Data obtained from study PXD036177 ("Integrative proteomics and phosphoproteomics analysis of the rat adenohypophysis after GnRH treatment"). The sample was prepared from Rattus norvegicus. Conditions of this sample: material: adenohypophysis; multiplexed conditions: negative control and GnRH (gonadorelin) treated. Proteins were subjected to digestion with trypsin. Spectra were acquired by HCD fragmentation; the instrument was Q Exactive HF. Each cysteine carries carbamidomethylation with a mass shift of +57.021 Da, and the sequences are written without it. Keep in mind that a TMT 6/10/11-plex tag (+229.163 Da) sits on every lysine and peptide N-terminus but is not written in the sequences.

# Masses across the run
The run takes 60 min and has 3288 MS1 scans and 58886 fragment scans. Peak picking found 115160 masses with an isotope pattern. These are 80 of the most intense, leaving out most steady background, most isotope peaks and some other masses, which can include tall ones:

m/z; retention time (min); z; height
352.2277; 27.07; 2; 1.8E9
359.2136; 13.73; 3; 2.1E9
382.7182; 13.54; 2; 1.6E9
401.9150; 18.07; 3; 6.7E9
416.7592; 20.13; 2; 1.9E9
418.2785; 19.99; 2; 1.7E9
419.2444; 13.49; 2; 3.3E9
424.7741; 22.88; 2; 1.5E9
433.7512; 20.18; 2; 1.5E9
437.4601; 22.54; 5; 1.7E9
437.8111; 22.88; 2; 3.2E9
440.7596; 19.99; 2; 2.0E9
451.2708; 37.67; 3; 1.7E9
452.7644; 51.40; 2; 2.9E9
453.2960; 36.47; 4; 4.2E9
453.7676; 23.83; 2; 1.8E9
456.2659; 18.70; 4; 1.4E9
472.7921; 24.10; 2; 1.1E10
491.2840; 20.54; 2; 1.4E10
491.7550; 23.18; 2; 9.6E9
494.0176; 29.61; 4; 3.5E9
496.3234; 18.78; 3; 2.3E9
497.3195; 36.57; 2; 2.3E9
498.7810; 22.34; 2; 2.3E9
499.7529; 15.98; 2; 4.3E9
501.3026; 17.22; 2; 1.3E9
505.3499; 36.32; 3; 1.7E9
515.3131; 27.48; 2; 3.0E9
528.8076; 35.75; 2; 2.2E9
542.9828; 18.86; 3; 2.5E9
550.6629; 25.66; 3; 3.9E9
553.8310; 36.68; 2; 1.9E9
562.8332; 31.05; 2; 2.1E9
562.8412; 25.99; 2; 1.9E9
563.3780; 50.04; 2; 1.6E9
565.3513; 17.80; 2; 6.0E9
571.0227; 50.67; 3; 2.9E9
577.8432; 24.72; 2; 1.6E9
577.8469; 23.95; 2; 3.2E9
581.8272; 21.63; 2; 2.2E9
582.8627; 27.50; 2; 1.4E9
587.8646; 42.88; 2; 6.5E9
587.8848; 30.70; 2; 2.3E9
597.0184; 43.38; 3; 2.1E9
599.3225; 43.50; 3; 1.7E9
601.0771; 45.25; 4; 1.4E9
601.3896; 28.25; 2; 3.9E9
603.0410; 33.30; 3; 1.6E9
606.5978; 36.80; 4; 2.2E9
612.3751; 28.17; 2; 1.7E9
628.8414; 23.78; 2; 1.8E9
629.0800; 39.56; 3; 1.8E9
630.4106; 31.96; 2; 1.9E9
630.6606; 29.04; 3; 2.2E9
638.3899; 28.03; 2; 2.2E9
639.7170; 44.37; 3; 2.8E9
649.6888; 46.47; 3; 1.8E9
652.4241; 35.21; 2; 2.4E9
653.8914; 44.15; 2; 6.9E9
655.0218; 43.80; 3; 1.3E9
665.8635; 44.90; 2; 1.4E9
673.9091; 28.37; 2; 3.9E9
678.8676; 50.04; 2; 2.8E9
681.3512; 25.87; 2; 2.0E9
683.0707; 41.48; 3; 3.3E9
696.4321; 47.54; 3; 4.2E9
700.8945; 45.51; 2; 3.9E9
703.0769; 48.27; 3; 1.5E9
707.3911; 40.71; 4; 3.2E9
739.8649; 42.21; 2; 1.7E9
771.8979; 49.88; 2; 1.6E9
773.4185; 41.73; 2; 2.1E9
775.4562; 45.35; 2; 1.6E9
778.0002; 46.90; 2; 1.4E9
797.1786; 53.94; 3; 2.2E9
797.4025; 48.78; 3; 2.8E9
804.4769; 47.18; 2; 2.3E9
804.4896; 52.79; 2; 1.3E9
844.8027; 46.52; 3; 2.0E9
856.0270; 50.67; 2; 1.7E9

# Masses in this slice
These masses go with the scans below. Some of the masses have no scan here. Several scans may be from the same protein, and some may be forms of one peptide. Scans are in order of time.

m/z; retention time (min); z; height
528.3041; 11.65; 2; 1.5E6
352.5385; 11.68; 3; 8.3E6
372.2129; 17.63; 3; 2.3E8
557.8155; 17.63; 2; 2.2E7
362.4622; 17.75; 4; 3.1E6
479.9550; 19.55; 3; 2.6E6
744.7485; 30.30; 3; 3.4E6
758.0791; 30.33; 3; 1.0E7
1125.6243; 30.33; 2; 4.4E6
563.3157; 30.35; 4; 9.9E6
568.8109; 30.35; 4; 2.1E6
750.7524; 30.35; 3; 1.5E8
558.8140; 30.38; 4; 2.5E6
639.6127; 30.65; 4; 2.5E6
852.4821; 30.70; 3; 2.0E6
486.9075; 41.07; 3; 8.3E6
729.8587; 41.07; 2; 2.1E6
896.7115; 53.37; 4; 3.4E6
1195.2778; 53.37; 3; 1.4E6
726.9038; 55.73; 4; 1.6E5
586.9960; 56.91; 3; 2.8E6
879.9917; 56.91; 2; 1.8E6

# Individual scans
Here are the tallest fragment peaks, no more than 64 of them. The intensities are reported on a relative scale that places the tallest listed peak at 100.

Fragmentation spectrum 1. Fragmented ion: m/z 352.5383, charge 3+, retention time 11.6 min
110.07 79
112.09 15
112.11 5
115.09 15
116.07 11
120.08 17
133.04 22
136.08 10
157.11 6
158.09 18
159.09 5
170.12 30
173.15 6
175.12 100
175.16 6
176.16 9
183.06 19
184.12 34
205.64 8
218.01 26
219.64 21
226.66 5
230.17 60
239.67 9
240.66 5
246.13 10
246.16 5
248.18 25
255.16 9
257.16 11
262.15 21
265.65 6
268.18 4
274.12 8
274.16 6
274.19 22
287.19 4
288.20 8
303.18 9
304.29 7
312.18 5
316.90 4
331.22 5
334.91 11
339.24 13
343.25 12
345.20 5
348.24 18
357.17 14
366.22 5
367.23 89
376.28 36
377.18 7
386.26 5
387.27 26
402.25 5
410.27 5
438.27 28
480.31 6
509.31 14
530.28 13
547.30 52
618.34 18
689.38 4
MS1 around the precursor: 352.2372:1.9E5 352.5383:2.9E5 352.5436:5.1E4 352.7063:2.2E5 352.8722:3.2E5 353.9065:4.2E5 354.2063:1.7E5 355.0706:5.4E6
Matched peaks:
y1 +R: 175.12
y2 +V: 274.19
y3 +L: 387.27
y4 +C: 547.30
y4²⁺: 274.16
y5 +A: 618.34
y6 +A: 689.38
b1 +H: 367.23
b1²⁺: 184.12
b2 +A: 438.27
b2²⁺: 219.64
b3 +A: 509.31
b3²⁺: 255.16
y1-H2O: 157.11
y1-NH3: 158.09
y2-NH3: 257.16
a1: 339.24
a2: 410.27
internal-CL-CO: 246.13
internal-CL: 274.12
imm. H: 110.07
imm. R-NH3: 112.09
imm. C(cam): 133.04
cleaved tag: 230.17
Rank 1: HAACLVR (0.99)
From: Scribble planar cell polarity protein (Scrib, A0ABK0LKA1)

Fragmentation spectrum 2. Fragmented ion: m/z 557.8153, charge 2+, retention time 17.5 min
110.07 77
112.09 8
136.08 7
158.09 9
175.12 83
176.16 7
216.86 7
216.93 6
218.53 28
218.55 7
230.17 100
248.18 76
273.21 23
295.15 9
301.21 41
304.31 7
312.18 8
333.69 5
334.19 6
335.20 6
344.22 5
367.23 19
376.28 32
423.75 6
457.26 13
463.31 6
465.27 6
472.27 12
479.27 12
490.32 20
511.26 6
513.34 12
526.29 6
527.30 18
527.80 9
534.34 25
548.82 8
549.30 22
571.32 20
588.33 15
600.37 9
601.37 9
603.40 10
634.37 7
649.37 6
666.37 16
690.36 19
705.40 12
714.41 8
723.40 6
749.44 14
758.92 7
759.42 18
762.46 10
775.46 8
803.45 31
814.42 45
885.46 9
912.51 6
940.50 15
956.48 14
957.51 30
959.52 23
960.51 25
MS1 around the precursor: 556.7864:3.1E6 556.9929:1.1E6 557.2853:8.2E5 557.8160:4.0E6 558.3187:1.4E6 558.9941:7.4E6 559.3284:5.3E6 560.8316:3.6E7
Matched peaks:
y1 +R: 175.12
y2 +H: 312.18
y4 +YL: 588.33
y6 +PE: 814.42
b1 +A: 301.21
b3 +PE: 527.30
b4 +Y: 690.36
b5 +L: 803.45
b6 +H: 940.50
y1-NH3: 158.09
y2-NH3: 295.15
a1: 273.21
a5: 775.46
parent-NH3²⁺: 549.30
imm. H: 110.07
imm. R-NH3: 112.09
imm. Y: 136.08
cleaved tag: 230.17
Rank 1: APEYLHR (0.95)
From: G3BP stress granule assembly factor 2 (G3bp2, A0ABK0LET7)

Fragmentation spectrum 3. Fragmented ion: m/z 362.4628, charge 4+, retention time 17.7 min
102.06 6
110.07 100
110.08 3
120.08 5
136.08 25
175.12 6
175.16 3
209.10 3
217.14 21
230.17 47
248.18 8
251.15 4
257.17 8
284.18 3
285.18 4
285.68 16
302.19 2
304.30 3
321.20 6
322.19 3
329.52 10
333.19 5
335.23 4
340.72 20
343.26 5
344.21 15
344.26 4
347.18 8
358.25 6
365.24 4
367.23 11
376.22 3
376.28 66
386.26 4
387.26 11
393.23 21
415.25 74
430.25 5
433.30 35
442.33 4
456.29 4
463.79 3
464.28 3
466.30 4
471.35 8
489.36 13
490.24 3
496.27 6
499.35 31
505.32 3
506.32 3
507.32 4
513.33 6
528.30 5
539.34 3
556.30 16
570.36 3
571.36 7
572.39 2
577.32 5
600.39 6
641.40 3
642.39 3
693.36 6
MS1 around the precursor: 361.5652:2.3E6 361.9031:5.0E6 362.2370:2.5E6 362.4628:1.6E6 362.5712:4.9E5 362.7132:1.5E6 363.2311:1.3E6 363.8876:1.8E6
Matched peaks:
y1 +K: 376.28
y2 +G: 433.30
y3 +H: 570.36
y3²⁺: 285.68
y4 +A: 641.40
y4²⁺: 321.20
b1 +Y: 393.23
b2 +Y: 556.30
b3 +H: 693.36
b3²⁺: 347.18
a1: 365.24
a2: 528.30
internal-AH: 209.10
internal-HL: 251.15
imm. H: 110.07
imm. Y: 136.08
cleaved tag: 230.17
Rank 1: YYHLAHGK (0.99)
From: Dihydrolipoyl dehydrogenase, mitochondrial (Dld, Q6P6R2)

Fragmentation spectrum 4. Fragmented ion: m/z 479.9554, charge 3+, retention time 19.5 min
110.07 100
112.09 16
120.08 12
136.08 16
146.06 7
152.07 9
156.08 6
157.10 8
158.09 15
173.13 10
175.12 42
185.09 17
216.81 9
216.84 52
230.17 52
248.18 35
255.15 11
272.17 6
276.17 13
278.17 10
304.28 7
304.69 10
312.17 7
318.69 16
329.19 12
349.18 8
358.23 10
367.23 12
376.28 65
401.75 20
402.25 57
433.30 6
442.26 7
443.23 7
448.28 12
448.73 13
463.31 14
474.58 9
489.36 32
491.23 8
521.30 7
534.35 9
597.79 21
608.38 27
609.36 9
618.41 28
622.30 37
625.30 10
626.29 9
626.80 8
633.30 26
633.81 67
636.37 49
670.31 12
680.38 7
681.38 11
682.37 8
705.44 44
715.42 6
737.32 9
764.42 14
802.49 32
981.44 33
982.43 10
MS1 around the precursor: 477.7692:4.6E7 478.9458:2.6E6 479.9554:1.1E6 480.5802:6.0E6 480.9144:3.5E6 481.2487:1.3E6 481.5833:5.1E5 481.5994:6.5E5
Matched peaks:
y1 +K: 376.28
y2 +L: 489.36
y3 +E: 618.41
y4 +S: 705.44
y5 +P: 802.49
y5²⁺: 401.75
b2 +AT: 402.25
b4 +PH: 636.37
b4²⁺: 318.69
b5-H2O: 715.42
a4: 608.38
imm. H: 110.07
cleaved tag: 230.17
Rank 1: ATPHPSELK (0.99)
From: Scribble planar cell polarity protein (Scrib, A0ABK0LKA1)

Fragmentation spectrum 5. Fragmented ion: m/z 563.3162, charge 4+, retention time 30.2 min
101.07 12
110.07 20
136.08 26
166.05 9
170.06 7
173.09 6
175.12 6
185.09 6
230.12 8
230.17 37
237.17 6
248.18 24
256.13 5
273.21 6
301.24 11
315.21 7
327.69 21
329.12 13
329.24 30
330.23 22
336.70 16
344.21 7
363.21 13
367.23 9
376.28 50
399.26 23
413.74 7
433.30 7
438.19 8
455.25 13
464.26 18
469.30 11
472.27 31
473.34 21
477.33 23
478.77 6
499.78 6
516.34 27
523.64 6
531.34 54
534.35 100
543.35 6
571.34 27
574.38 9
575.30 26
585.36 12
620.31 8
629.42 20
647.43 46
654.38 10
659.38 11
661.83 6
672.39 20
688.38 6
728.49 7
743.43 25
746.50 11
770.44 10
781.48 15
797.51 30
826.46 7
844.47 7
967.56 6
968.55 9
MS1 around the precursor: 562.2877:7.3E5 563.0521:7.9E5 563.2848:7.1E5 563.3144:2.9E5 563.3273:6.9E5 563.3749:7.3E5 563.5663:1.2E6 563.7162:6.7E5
Matched peaks:
y1 +K: 376.28
y2 +T: 477.33
y3 +G: 534.35
y4 +I: 647.43
y5 +V: 746.50
b1 +N: 344.21
b2 +Q: 472.27
b3 +V: 571.34
b4 +T: 672.39
b5 +A: 743.43
b6 +T: 844.47
y3-H2O: 516.34
y4-H2O: 629.42
y4-H2O²⁺: 315.21
y5-H2O: 728.49
b4-H2O: 654.38
b6-H2O: 826.46
a3: 543.35
internal-TA: 173.09
internal-TQ: 230.12
imm. Q: 101.07
cleaved tag: 230.17
Rank 1: NQVTATTADGSTQVIGTK (0.99)
From: Dihydrolipoyl dehydrogenase, mitochondrial (Dld, Q6P6R2)

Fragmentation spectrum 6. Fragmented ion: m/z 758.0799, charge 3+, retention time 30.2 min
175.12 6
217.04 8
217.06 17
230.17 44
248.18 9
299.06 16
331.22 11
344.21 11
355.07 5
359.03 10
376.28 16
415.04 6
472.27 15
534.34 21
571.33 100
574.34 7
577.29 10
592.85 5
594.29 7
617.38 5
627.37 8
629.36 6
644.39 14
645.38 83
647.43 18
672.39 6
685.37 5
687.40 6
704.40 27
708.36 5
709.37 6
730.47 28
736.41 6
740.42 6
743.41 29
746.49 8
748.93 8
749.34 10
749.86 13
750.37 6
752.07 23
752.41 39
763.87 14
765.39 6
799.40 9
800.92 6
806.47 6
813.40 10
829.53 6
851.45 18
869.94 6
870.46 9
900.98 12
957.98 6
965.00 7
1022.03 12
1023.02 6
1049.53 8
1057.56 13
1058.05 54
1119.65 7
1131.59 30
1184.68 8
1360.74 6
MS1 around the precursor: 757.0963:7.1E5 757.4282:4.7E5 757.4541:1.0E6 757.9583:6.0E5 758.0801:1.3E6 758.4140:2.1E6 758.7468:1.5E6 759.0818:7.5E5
Relative to scan 5, the neutral mass is about 21.98 Da heavier. Shared peaks include scan 5's b1, b2, b4, y1, y3, y4 and y5.
Matched peaks:
y1 +K: 376.28
y3 +GT: 534.34
y4 +I: 647.43
y5 +V: 746.49
y9: 1119.65
y13²⁺: 765.39
y14²⁺ +A: 800.92
y15²⁺ +T: 851.45
y16²⁺ +V: 900.98
y17²⁺ +Q: 965.00
b1 +N: 344.21
b2 +Q: 472.27
b4 +VT: 672.39
a4: 644.39
parent-H2O³⁺: 752.07
parent-NH3³⁺: 752.41
cleaved tag: 230.17
Rank 1: NQVTATTADGSTQVIGTK and a sodium ion in place of a proton (+21.982 Da), position not fixed by the fragments (0.90)
From: Dihydrolipoyl dehydrogenase, mitochondrial (Dld, Q6P6R2)

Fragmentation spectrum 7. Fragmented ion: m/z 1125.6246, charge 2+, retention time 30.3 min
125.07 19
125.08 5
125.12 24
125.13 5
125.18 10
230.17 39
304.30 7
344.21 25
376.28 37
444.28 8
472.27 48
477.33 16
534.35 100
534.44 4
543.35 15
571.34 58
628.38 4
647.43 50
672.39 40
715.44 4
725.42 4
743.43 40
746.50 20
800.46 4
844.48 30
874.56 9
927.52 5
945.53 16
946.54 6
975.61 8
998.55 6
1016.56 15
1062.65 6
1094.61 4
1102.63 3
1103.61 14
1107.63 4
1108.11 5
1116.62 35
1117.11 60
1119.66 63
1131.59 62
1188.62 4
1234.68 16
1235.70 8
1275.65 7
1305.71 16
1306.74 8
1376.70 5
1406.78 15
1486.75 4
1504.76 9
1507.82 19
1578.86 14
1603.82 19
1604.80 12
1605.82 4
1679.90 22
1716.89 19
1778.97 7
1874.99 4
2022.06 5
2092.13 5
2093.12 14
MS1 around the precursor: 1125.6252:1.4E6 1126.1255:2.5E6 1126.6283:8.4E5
The same neutral mass as scan 5, at another charge and at about the same time. Recurring here: that scan's b4, b5, b6, y1, y2, y3, y4 and y5.
Matched peaks:
y1 +K: 376.28
y2 +T: 477.33
y3 +G: 534.35
y4 +I: 647.43
y5 +V: 746.50
y6 +Q: 874.56
y7 +T: 975.61
y9 +GS: 1119.66
y10 +D: 1234.68
y11 +A: 1305.71
y12 +T: 1406.78
y13 +T: 1507.82
y14 +A: 1578.86
y15 +T: 1679.90
y16 +V: 1778.97
b1 +N: 344.21
b2 +Q: 472.27
b3 +V: 571.34
b4 +T: 672.39
b5 +A: 743.43
b6 +T: 844.48
b7 +T: 945.53
b8 +A: 1016.56
b9 +D: 1131.59
b11 +GS: 1275.65
b12 +T: 1376.70
b13 +Q: 1504.76
b14 +V: 1603.82
b15 +I: 1716.89
b17 +GT: 1874.99
y9-NH3: 1102.63
b5-H2O: 725.42
b7-H2O: 927.52
b8-H2O: 998.55
b13-H2O: 1486.75
a2: 444.28
a3: 543.35
a5: 715.44
parent-H2O²⁺: 1116.62
parent-NH3²⁺: 1117.11
cleaved tag: 230.17
Rank 1: NQVTATTADGSTQVIGTK (0.99)
From: Dihydrolipoyl dehydrogenase, mitochondrial (Dld, Q6P6R2)

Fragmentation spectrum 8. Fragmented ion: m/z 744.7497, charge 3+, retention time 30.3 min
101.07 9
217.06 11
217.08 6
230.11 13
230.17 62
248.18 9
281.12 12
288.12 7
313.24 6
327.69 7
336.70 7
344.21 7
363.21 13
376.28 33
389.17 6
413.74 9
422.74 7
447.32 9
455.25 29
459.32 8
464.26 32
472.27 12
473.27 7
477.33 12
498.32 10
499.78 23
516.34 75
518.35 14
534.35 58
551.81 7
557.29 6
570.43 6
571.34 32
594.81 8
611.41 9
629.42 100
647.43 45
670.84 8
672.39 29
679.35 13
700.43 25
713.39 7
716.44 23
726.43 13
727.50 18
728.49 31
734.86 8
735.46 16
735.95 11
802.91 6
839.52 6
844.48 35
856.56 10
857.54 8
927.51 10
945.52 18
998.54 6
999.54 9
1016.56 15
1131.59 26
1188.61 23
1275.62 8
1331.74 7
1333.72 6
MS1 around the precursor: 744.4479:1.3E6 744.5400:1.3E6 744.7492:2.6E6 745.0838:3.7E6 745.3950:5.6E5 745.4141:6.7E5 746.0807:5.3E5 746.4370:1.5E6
Matched peaks: nothing assigned
Rank 1: unknown

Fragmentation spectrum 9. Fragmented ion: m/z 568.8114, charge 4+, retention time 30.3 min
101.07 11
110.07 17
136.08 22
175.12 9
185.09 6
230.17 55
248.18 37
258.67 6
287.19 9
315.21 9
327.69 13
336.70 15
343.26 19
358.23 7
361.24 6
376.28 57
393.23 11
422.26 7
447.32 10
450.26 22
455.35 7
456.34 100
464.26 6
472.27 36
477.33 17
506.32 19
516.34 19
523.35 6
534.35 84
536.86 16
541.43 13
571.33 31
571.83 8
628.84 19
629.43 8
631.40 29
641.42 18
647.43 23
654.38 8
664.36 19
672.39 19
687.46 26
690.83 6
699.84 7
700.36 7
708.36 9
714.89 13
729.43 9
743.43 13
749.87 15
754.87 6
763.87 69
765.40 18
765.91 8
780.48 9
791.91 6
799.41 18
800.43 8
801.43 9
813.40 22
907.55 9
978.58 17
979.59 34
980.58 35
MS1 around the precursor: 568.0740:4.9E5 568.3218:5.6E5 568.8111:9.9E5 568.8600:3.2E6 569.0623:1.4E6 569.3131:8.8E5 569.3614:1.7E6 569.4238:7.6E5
Same neutral mass as scan 6, in a different charge state and at about the same time. Recurring here: scan 6's b2, b4, y1, y3, y4 and y13²⁺.
Matched peaks:
y1 +K: 376.28
y2 +T: 477.33
y3 +G: 534.35
y4 +I: 647.43
y10²⁺: 628.84
y11²⁺ +A: 664.36
y12²⁺ +T: 714.89
y13²⁺ +T: 765.40
b2 +NQ: 472.27
b3 +V: 571.33
b4 +T: 672.39
b5 +A: 743.43
y3-H2O: 516.34
y3-H2O²⁺: 258.67
y4-H2O: 629.43
y4-H2O²⁺: 315.21
y14-H2O²⁺: 791.91
b4-H2O: 654.38
imm. Q: 101.07
cleaved tag: 230.17
Rank 1: NQVTATTADGSTQVIGTK + a sodium ion in place of a proton (+21.982 Da) (site open) (0.90)
From: Dihydrolipoyl dehydrogenase, mitochondrial (Dld, Q6P6R2)

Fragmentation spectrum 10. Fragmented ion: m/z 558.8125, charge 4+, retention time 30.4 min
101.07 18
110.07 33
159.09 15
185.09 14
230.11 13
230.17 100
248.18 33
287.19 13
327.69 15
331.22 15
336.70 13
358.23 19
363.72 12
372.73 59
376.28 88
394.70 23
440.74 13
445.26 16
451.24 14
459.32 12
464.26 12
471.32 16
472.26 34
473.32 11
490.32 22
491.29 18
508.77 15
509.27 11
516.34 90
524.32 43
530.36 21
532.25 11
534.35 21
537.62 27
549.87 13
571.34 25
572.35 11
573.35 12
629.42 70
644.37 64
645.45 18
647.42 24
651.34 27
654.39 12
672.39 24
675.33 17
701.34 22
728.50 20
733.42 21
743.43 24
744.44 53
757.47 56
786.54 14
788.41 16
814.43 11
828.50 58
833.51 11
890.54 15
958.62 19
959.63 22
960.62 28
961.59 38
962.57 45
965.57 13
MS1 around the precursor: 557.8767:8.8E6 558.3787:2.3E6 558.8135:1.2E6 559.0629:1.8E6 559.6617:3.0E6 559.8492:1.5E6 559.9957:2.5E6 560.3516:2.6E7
Matched peaks: nothing assigned
Rank 1: none found

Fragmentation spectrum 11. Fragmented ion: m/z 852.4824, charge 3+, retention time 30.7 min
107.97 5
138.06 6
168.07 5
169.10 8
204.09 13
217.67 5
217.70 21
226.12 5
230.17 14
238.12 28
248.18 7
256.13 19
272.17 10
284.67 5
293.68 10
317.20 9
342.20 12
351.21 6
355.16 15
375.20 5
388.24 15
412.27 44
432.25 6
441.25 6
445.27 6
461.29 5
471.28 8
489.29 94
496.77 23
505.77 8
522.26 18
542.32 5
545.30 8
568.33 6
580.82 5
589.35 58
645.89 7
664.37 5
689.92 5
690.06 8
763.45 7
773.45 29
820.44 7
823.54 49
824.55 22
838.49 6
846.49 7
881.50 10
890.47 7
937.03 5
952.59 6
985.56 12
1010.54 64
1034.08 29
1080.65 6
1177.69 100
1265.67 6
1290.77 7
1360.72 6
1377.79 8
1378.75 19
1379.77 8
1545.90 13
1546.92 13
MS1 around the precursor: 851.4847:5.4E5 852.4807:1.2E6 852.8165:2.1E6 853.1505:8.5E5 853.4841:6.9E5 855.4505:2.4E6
Matched peaks:
y2 +PR: 272.17
y5 +PPK: 823.54
y5²⁺: 412.27
y6 +E: 952.59
y7 +Q: 1080.65
y8 +P: 1177.69
y8²⁺: 589.35
y9 +L: 1290.77
y9²⁺: 645.89
y10 +S: 1377.79
y12 +PA: 1545.90
y12²⁺: 773.45
y15²⁺ +PTE: 937.03
y16²⁺ +P: 985.56
y17²⁺ +P: 1034.08
b1 +S: 317.20
b2 +A: 388.24
b3 +T: 489.29
b7: 881.50
b8 +E: 1010.54
b11 +PAS: 1265.67
b12 +L: 1378.75
b3-H2O: 471.28
b4-H2O: 568.33
b12-H2O: 1360.72
a3: 461.29
parent-H2O³⁺: 846.49
internal-PA: 169.10
internal-PQ: 226.12
internal-PAS-H2O: 238.12
internal-PAS: 256.13
internal-PQE: 355.16
internal-PPPTE: 522.26
cleaved tag: 230.17
Rank 1: SATPPPTEPASLPQEPPKPR (0.99)
From: G3BP stress granule assembly factor 2 (G3bp2, A0ABK0LET7)

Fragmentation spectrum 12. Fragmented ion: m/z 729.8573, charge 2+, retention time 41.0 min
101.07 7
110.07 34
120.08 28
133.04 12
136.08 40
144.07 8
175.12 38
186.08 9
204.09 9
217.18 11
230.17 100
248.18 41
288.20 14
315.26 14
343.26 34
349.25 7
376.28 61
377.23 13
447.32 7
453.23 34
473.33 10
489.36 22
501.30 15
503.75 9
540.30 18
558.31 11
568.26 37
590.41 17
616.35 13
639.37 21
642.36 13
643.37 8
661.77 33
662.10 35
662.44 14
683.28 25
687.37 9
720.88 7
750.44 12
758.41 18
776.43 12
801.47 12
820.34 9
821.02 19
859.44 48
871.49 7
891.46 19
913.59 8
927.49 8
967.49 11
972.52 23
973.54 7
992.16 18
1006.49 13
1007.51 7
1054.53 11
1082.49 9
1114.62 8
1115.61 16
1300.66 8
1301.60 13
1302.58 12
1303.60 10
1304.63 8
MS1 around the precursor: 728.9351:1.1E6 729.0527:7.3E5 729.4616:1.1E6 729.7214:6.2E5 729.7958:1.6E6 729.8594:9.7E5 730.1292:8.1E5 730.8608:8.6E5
Matched peaks:
y1 +R: 175.12
y3 +MF: 453.23
y4 +D: 568.26
y5 +N(+0.98): 683.28
y6 +H: 820.34
b2 +FY: 540.30
b3 +V: 639.37
b4 +H: 776.43
b5 +N(+0.98): 891.46
b6 +D: 1006.49
b6²⁺: 503.75
a1: 349.25
imm. H: 110.07
imm. F: 120.08
imm. Y: 136.08
cleaved tag: 230.17
Rank 1: FYVHN(+0.98)DMFR (0.99)
From: G3BP stress granule assembly factor 2 (G3bp2, A0ABK0LET7)

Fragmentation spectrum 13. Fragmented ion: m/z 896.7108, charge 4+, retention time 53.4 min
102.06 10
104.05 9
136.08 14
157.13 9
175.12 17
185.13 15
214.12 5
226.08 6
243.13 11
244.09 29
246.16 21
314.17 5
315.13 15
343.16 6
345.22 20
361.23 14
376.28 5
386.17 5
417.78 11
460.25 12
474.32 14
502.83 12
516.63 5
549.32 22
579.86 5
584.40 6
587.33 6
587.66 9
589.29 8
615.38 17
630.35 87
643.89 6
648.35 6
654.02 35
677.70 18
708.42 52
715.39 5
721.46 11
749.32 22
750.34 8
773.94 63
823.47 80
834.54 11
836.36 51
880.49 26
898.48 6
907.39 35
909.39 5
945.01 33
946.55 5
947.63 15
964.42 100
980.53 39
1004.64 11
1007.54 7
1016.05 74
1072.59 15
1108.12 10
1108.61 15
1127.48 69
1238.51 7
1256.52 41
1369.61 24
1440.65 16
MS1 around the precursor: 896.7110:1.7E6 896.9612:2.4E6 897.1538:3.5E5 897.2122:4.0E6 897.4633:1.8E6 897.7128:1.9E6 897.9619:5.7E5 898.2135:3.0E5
Matched peaks:
y1 +R: 175.12
y2 +A: 246.16
y3 +V: 345.22
y4 +D: 460.25
y5 +E: 589.29
y6 +C: 749.32
y7 +S: 836.36
y8 +A: 907.39
y9 +G: 964.42
y10 +Y: 1127.48
y11 +E: 1256.52
y12 +L: 1369.61
y13 +A: 1440.65
b4: 584.40
b5 +H: 721.46
b5²⁺: 361.23
b6 +I: 834.54
b6²⁺: 417.78
b7 +L: 947.63
b7²⁺: 474.32
b8 +G: 1004.64
b8²⁺: 502.83
b10²⁺ +PG: 579.86
b11²⁺ +A: 615.38
b12²⁺ +G: 643.89
b13²⁺ +E: 708.42
b14²⁺ +M: 773.94
b15²⁺ +V: 823.47
b16²⁺ +N: 880.49
b17²⁺ +E: 945.01
b18²⁺ +A: 980.53
b19²⁺ +A: 1016.05
b20²⁺ +L: 1072.59
b21²⁺ +A: 1108.12
y11-H2O: 1238.51
b19-NH3²⁺: 1007.54
internal-AL-CO: 157.13
internal-AL: 185.13
internal-VN: 214.12
internal-NE-H2O: 226.08
internal-LE: 243.13
internal-NE: 244.09
internal-ALE: 314.17
internal-NEA: 315.13
internal-VNE: 343.16
internal-NEAA: 386.17
imm. E: 102.06
imm. M: 104.05
imm. Y: 136.08
b21²⁺ isotope: 1108.61
Rank 1: ILGAHILGPGAGEMVNEAALALEYGASCEDVAR (0.99)
From: Dihydrolipoyl dehydrogenase, mitochondrial (Dld, Q6P6R2)

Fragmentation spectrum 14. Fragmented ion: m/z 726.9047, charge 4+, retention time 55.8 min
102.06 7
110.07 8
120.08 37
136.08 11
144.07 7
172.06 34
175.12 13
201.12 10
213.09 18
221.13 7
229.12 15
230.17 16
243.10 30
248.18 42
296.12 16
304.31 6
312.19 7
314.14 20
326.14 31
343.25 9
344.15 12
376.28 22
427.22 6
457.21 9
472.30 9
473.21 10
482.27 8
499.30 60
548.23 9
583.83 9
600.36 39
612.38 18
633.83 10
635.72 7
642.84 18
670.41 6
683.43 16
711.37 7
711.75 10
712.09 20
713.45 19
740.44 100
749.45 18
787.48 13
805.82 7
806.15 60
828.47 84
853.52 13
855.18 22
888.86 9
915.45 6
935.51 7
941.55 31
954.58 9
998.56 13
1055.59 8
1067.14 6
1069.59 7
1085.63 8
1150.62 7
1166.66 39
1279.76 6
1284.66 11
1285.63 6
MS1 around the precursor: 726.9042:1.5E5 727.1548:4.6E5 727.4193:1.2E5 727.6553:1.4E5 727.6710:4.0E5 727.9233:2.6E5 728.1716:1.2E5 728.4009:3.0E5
Matched peaks:
y1 +R: 175.12
y4 +PNL: 499.30
y5 +L: 612.38
y6 +A: 683.43
y7 +G: 740.44
y8 +L: 853.52
y9 +T: 954.58
y10 +D: 1069.59
y11 +P: 1166.66
y11²⁺: 583.83
y12 +L: 1279.76
b1 +L: 343.25
b2 +E: 472.30
b3 +Q: 600.36
b4 +L: 713.45
b5 +D: 828.47
b6 +L: 941.55
b7 +G: 998.56
b8 +G: 1055.59
b10 +ND: 1284.66
y4-NH3: 482.27
internal-LD-CO: 201.12
internal-PD: 213.09
internal-LD: 229.12
internal-PDT-H2O: 296.12
internal-PDT: 314.14
internal-LPDT: 427.22
imm. E: 102.06
cleaved tag: 230.17
Rank 1: LEQLDLGGNDLEVLPDTLGALPNLR (0.99)
From: Scribble planar cell polarity protein (Scrib, A0ABK0LKA1)

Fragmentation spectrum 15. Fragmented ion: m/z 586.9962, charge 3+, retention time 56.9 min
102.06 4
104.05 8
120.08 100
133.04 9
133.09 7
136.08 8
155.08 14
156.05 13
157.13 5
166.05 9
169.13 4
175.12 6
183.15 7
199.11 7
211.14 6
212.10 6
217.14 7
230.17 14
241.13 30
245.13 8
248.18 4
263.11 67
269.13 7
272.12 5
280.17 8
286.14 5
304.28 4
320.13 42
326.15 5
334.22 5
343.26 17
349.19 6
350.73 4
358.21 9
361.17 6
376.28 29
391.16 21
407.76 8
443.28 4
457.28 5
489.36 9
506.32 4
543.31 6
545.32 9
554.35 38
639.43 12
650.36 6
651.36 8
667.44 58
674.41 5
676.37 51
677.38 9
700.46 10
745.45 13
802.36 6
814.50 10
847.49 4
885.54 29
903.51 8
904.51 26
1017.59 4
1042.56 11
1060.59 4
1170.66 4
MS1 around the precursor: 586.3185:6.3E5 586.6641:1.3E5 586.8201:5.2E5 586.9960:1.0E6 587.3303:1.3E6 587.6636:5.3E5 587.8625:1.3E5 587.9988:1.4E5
Matched peaks:
y1 +M(+15.99): 166.05
y2 +P: 263.11
y3 +G: 320.13
y4 +A: 391.16
b1 +I: 343.26
b3 +PN: 554.35
b4 +I: 667.44
b5 +F: 814.50
b6 +A: 885.54
y1-CH4SO: 102.06
y2-CH4SO: 199.11
internal-GP: 155.08
internal-PN: 212.10
internal-GDV: 272.12
internal-IGD: 286.14
imm. M: 104.05
imm. F: 120.08
cleaved tag: 230.17
Rank 1: IPNIFAIGDVVAGPM(+15.99) (0.98)
From: Dihydrolipoyl dehydrogenase, mitochondrial (Dld, Q6P6R2)

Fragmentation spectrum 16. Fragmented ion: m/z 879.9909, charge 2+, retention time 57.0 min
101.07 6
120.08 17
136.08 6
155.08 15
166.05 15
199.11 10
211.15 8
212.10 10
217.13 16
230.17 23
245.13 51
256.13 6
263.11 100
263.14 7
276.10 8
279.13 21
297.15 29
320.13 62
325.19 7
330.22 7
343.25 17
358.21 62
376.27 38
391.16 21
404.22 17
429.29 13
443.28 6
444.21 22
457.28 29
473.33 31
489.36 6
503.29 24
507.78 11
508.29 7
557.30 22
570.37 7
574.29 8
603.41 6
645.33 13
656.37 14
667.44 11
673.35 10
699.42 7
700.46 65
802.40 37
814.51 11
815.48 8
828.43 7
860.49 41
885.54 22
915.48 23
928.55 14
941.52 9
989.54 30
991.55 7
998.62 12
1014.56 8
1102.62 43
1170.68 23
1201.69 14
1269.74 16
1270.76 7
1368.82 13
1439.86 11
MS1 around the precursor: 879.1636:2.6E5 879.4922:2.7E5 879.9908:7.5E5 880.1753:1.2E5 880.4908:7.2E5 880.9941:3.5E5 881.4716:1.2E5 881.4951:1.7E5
The same neutral mass as scan 15, at another charge and at about the same time. Shared peaks include that scan's b1, b4, b5, b6, y1, y2, y3 and y4.
Matched peaks:
y1 +M(+15.99): 166.05
y2 +P: 263.11
y3 +G: 320.13
y4 +A: 391.16
b1 +I: 343.25
b4 +PNI: 667.44
b5 +F: 814.51
b6 +A: 885.54
b7 +I: 998.62
b9 +GD: 1170.68
b10 +V: 1269.74
b11 +V: 1368.82
b12 +A: 1439.86
y2-CH4SO: 199.11
y3-CH4SO: 256.13
internal-PNI: 325.19
imm. F: 120.08
cleaved tag: 230.17
Rank 1: IPNIFAIGDVVAGPM(+15.99) (0.98)
From: Dihydrolipoyl dehydrogenase, mitochondrial (Dld, Q6P6R2)

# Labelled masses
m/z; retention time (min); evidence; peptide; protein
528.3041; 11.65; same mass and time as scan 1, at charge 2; HAACLVR; Scrib
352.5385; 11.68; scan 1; HAACLVR; Scrib
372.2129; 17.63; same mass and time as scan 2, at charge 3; APEYLHR; G3bp2
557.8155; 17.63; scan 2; APEYLHR; G3bp2
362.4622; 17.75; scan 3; YYHLAHGK; Dld
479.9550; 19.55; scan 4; ATPHPSELK; Scrib
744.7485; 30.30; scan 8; unknown; -
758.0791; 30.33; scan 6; NQVTATTADGSTQVIGTK plus a sodium ion in place of a proton (+21.982 Da), site not determined; Dld
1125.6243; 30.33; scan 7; NQVTATTADGSTQVIGTK; Dld
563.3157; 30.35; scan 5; NQVTATTADGSTQVIGTK; Dld
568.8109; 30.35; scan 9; NQVTATTADGSTQVIGTK + a sodium ion in place of a proton (+21.982 Da) (site open); Dld
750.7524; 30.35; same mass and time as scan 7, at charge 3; NQVTATTADGSTQVIGTK; Dld
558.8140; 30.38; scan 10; unknown; -
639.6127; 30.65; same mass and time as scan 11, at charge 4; SATPPPTEPASLPQEPPKPR; G3bp2
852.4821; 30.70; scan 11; SATPPPTEPASLPQEPPKPR; G3bp2
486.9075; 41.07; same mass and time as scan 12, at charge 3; FYVHN(+0.98)DMFR; G3bp2
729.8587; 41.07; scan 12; FYVHN(+0.98)DMFR; G3bp2
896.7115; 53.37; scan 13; ILGAHILGPGAGEMVNEAALALEYGASCEDVAR; Dld
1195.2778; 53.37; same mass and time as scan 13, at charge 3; ILGAHILGPGAGEMVNEAALALEYGASCEDVAR; Dld
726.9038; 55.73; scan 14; LEQLDLGGNDLEVLPDTLGALPNLR; Scrib
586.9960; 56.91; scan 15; IPNIFAIGDVVAGPM(+15.99); Dld
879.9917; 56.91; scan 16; IPNIFAIGDVVAGPM(+15.99); Dld

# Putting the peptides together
- Scans 1, 4 and 14: 3 peptides of Scribble planar cell polarity protein (Scrib, A0ABK0LKA1). These scans cover residues 176-200, 474-482 and 845-851 of its 1663 residues.
- Scans 2, 11 and 12: 3 peptides of G3BP stress granule assembly factor 2 (G3bp2, A0ABK0LET7). These scans cover residues 26-32, 94-102 and 195-214 of its 419 residues.
- Scans 3, 5, 6, 7, 9, 13, 15 and 16: 4 peptides of Dihydrolipoyl dehydrogenase, mitochondrial (Dld, Q6P6R2). These scans cover residues 97-104, 160-177, 347-361 and 450-482 of its 509 residues.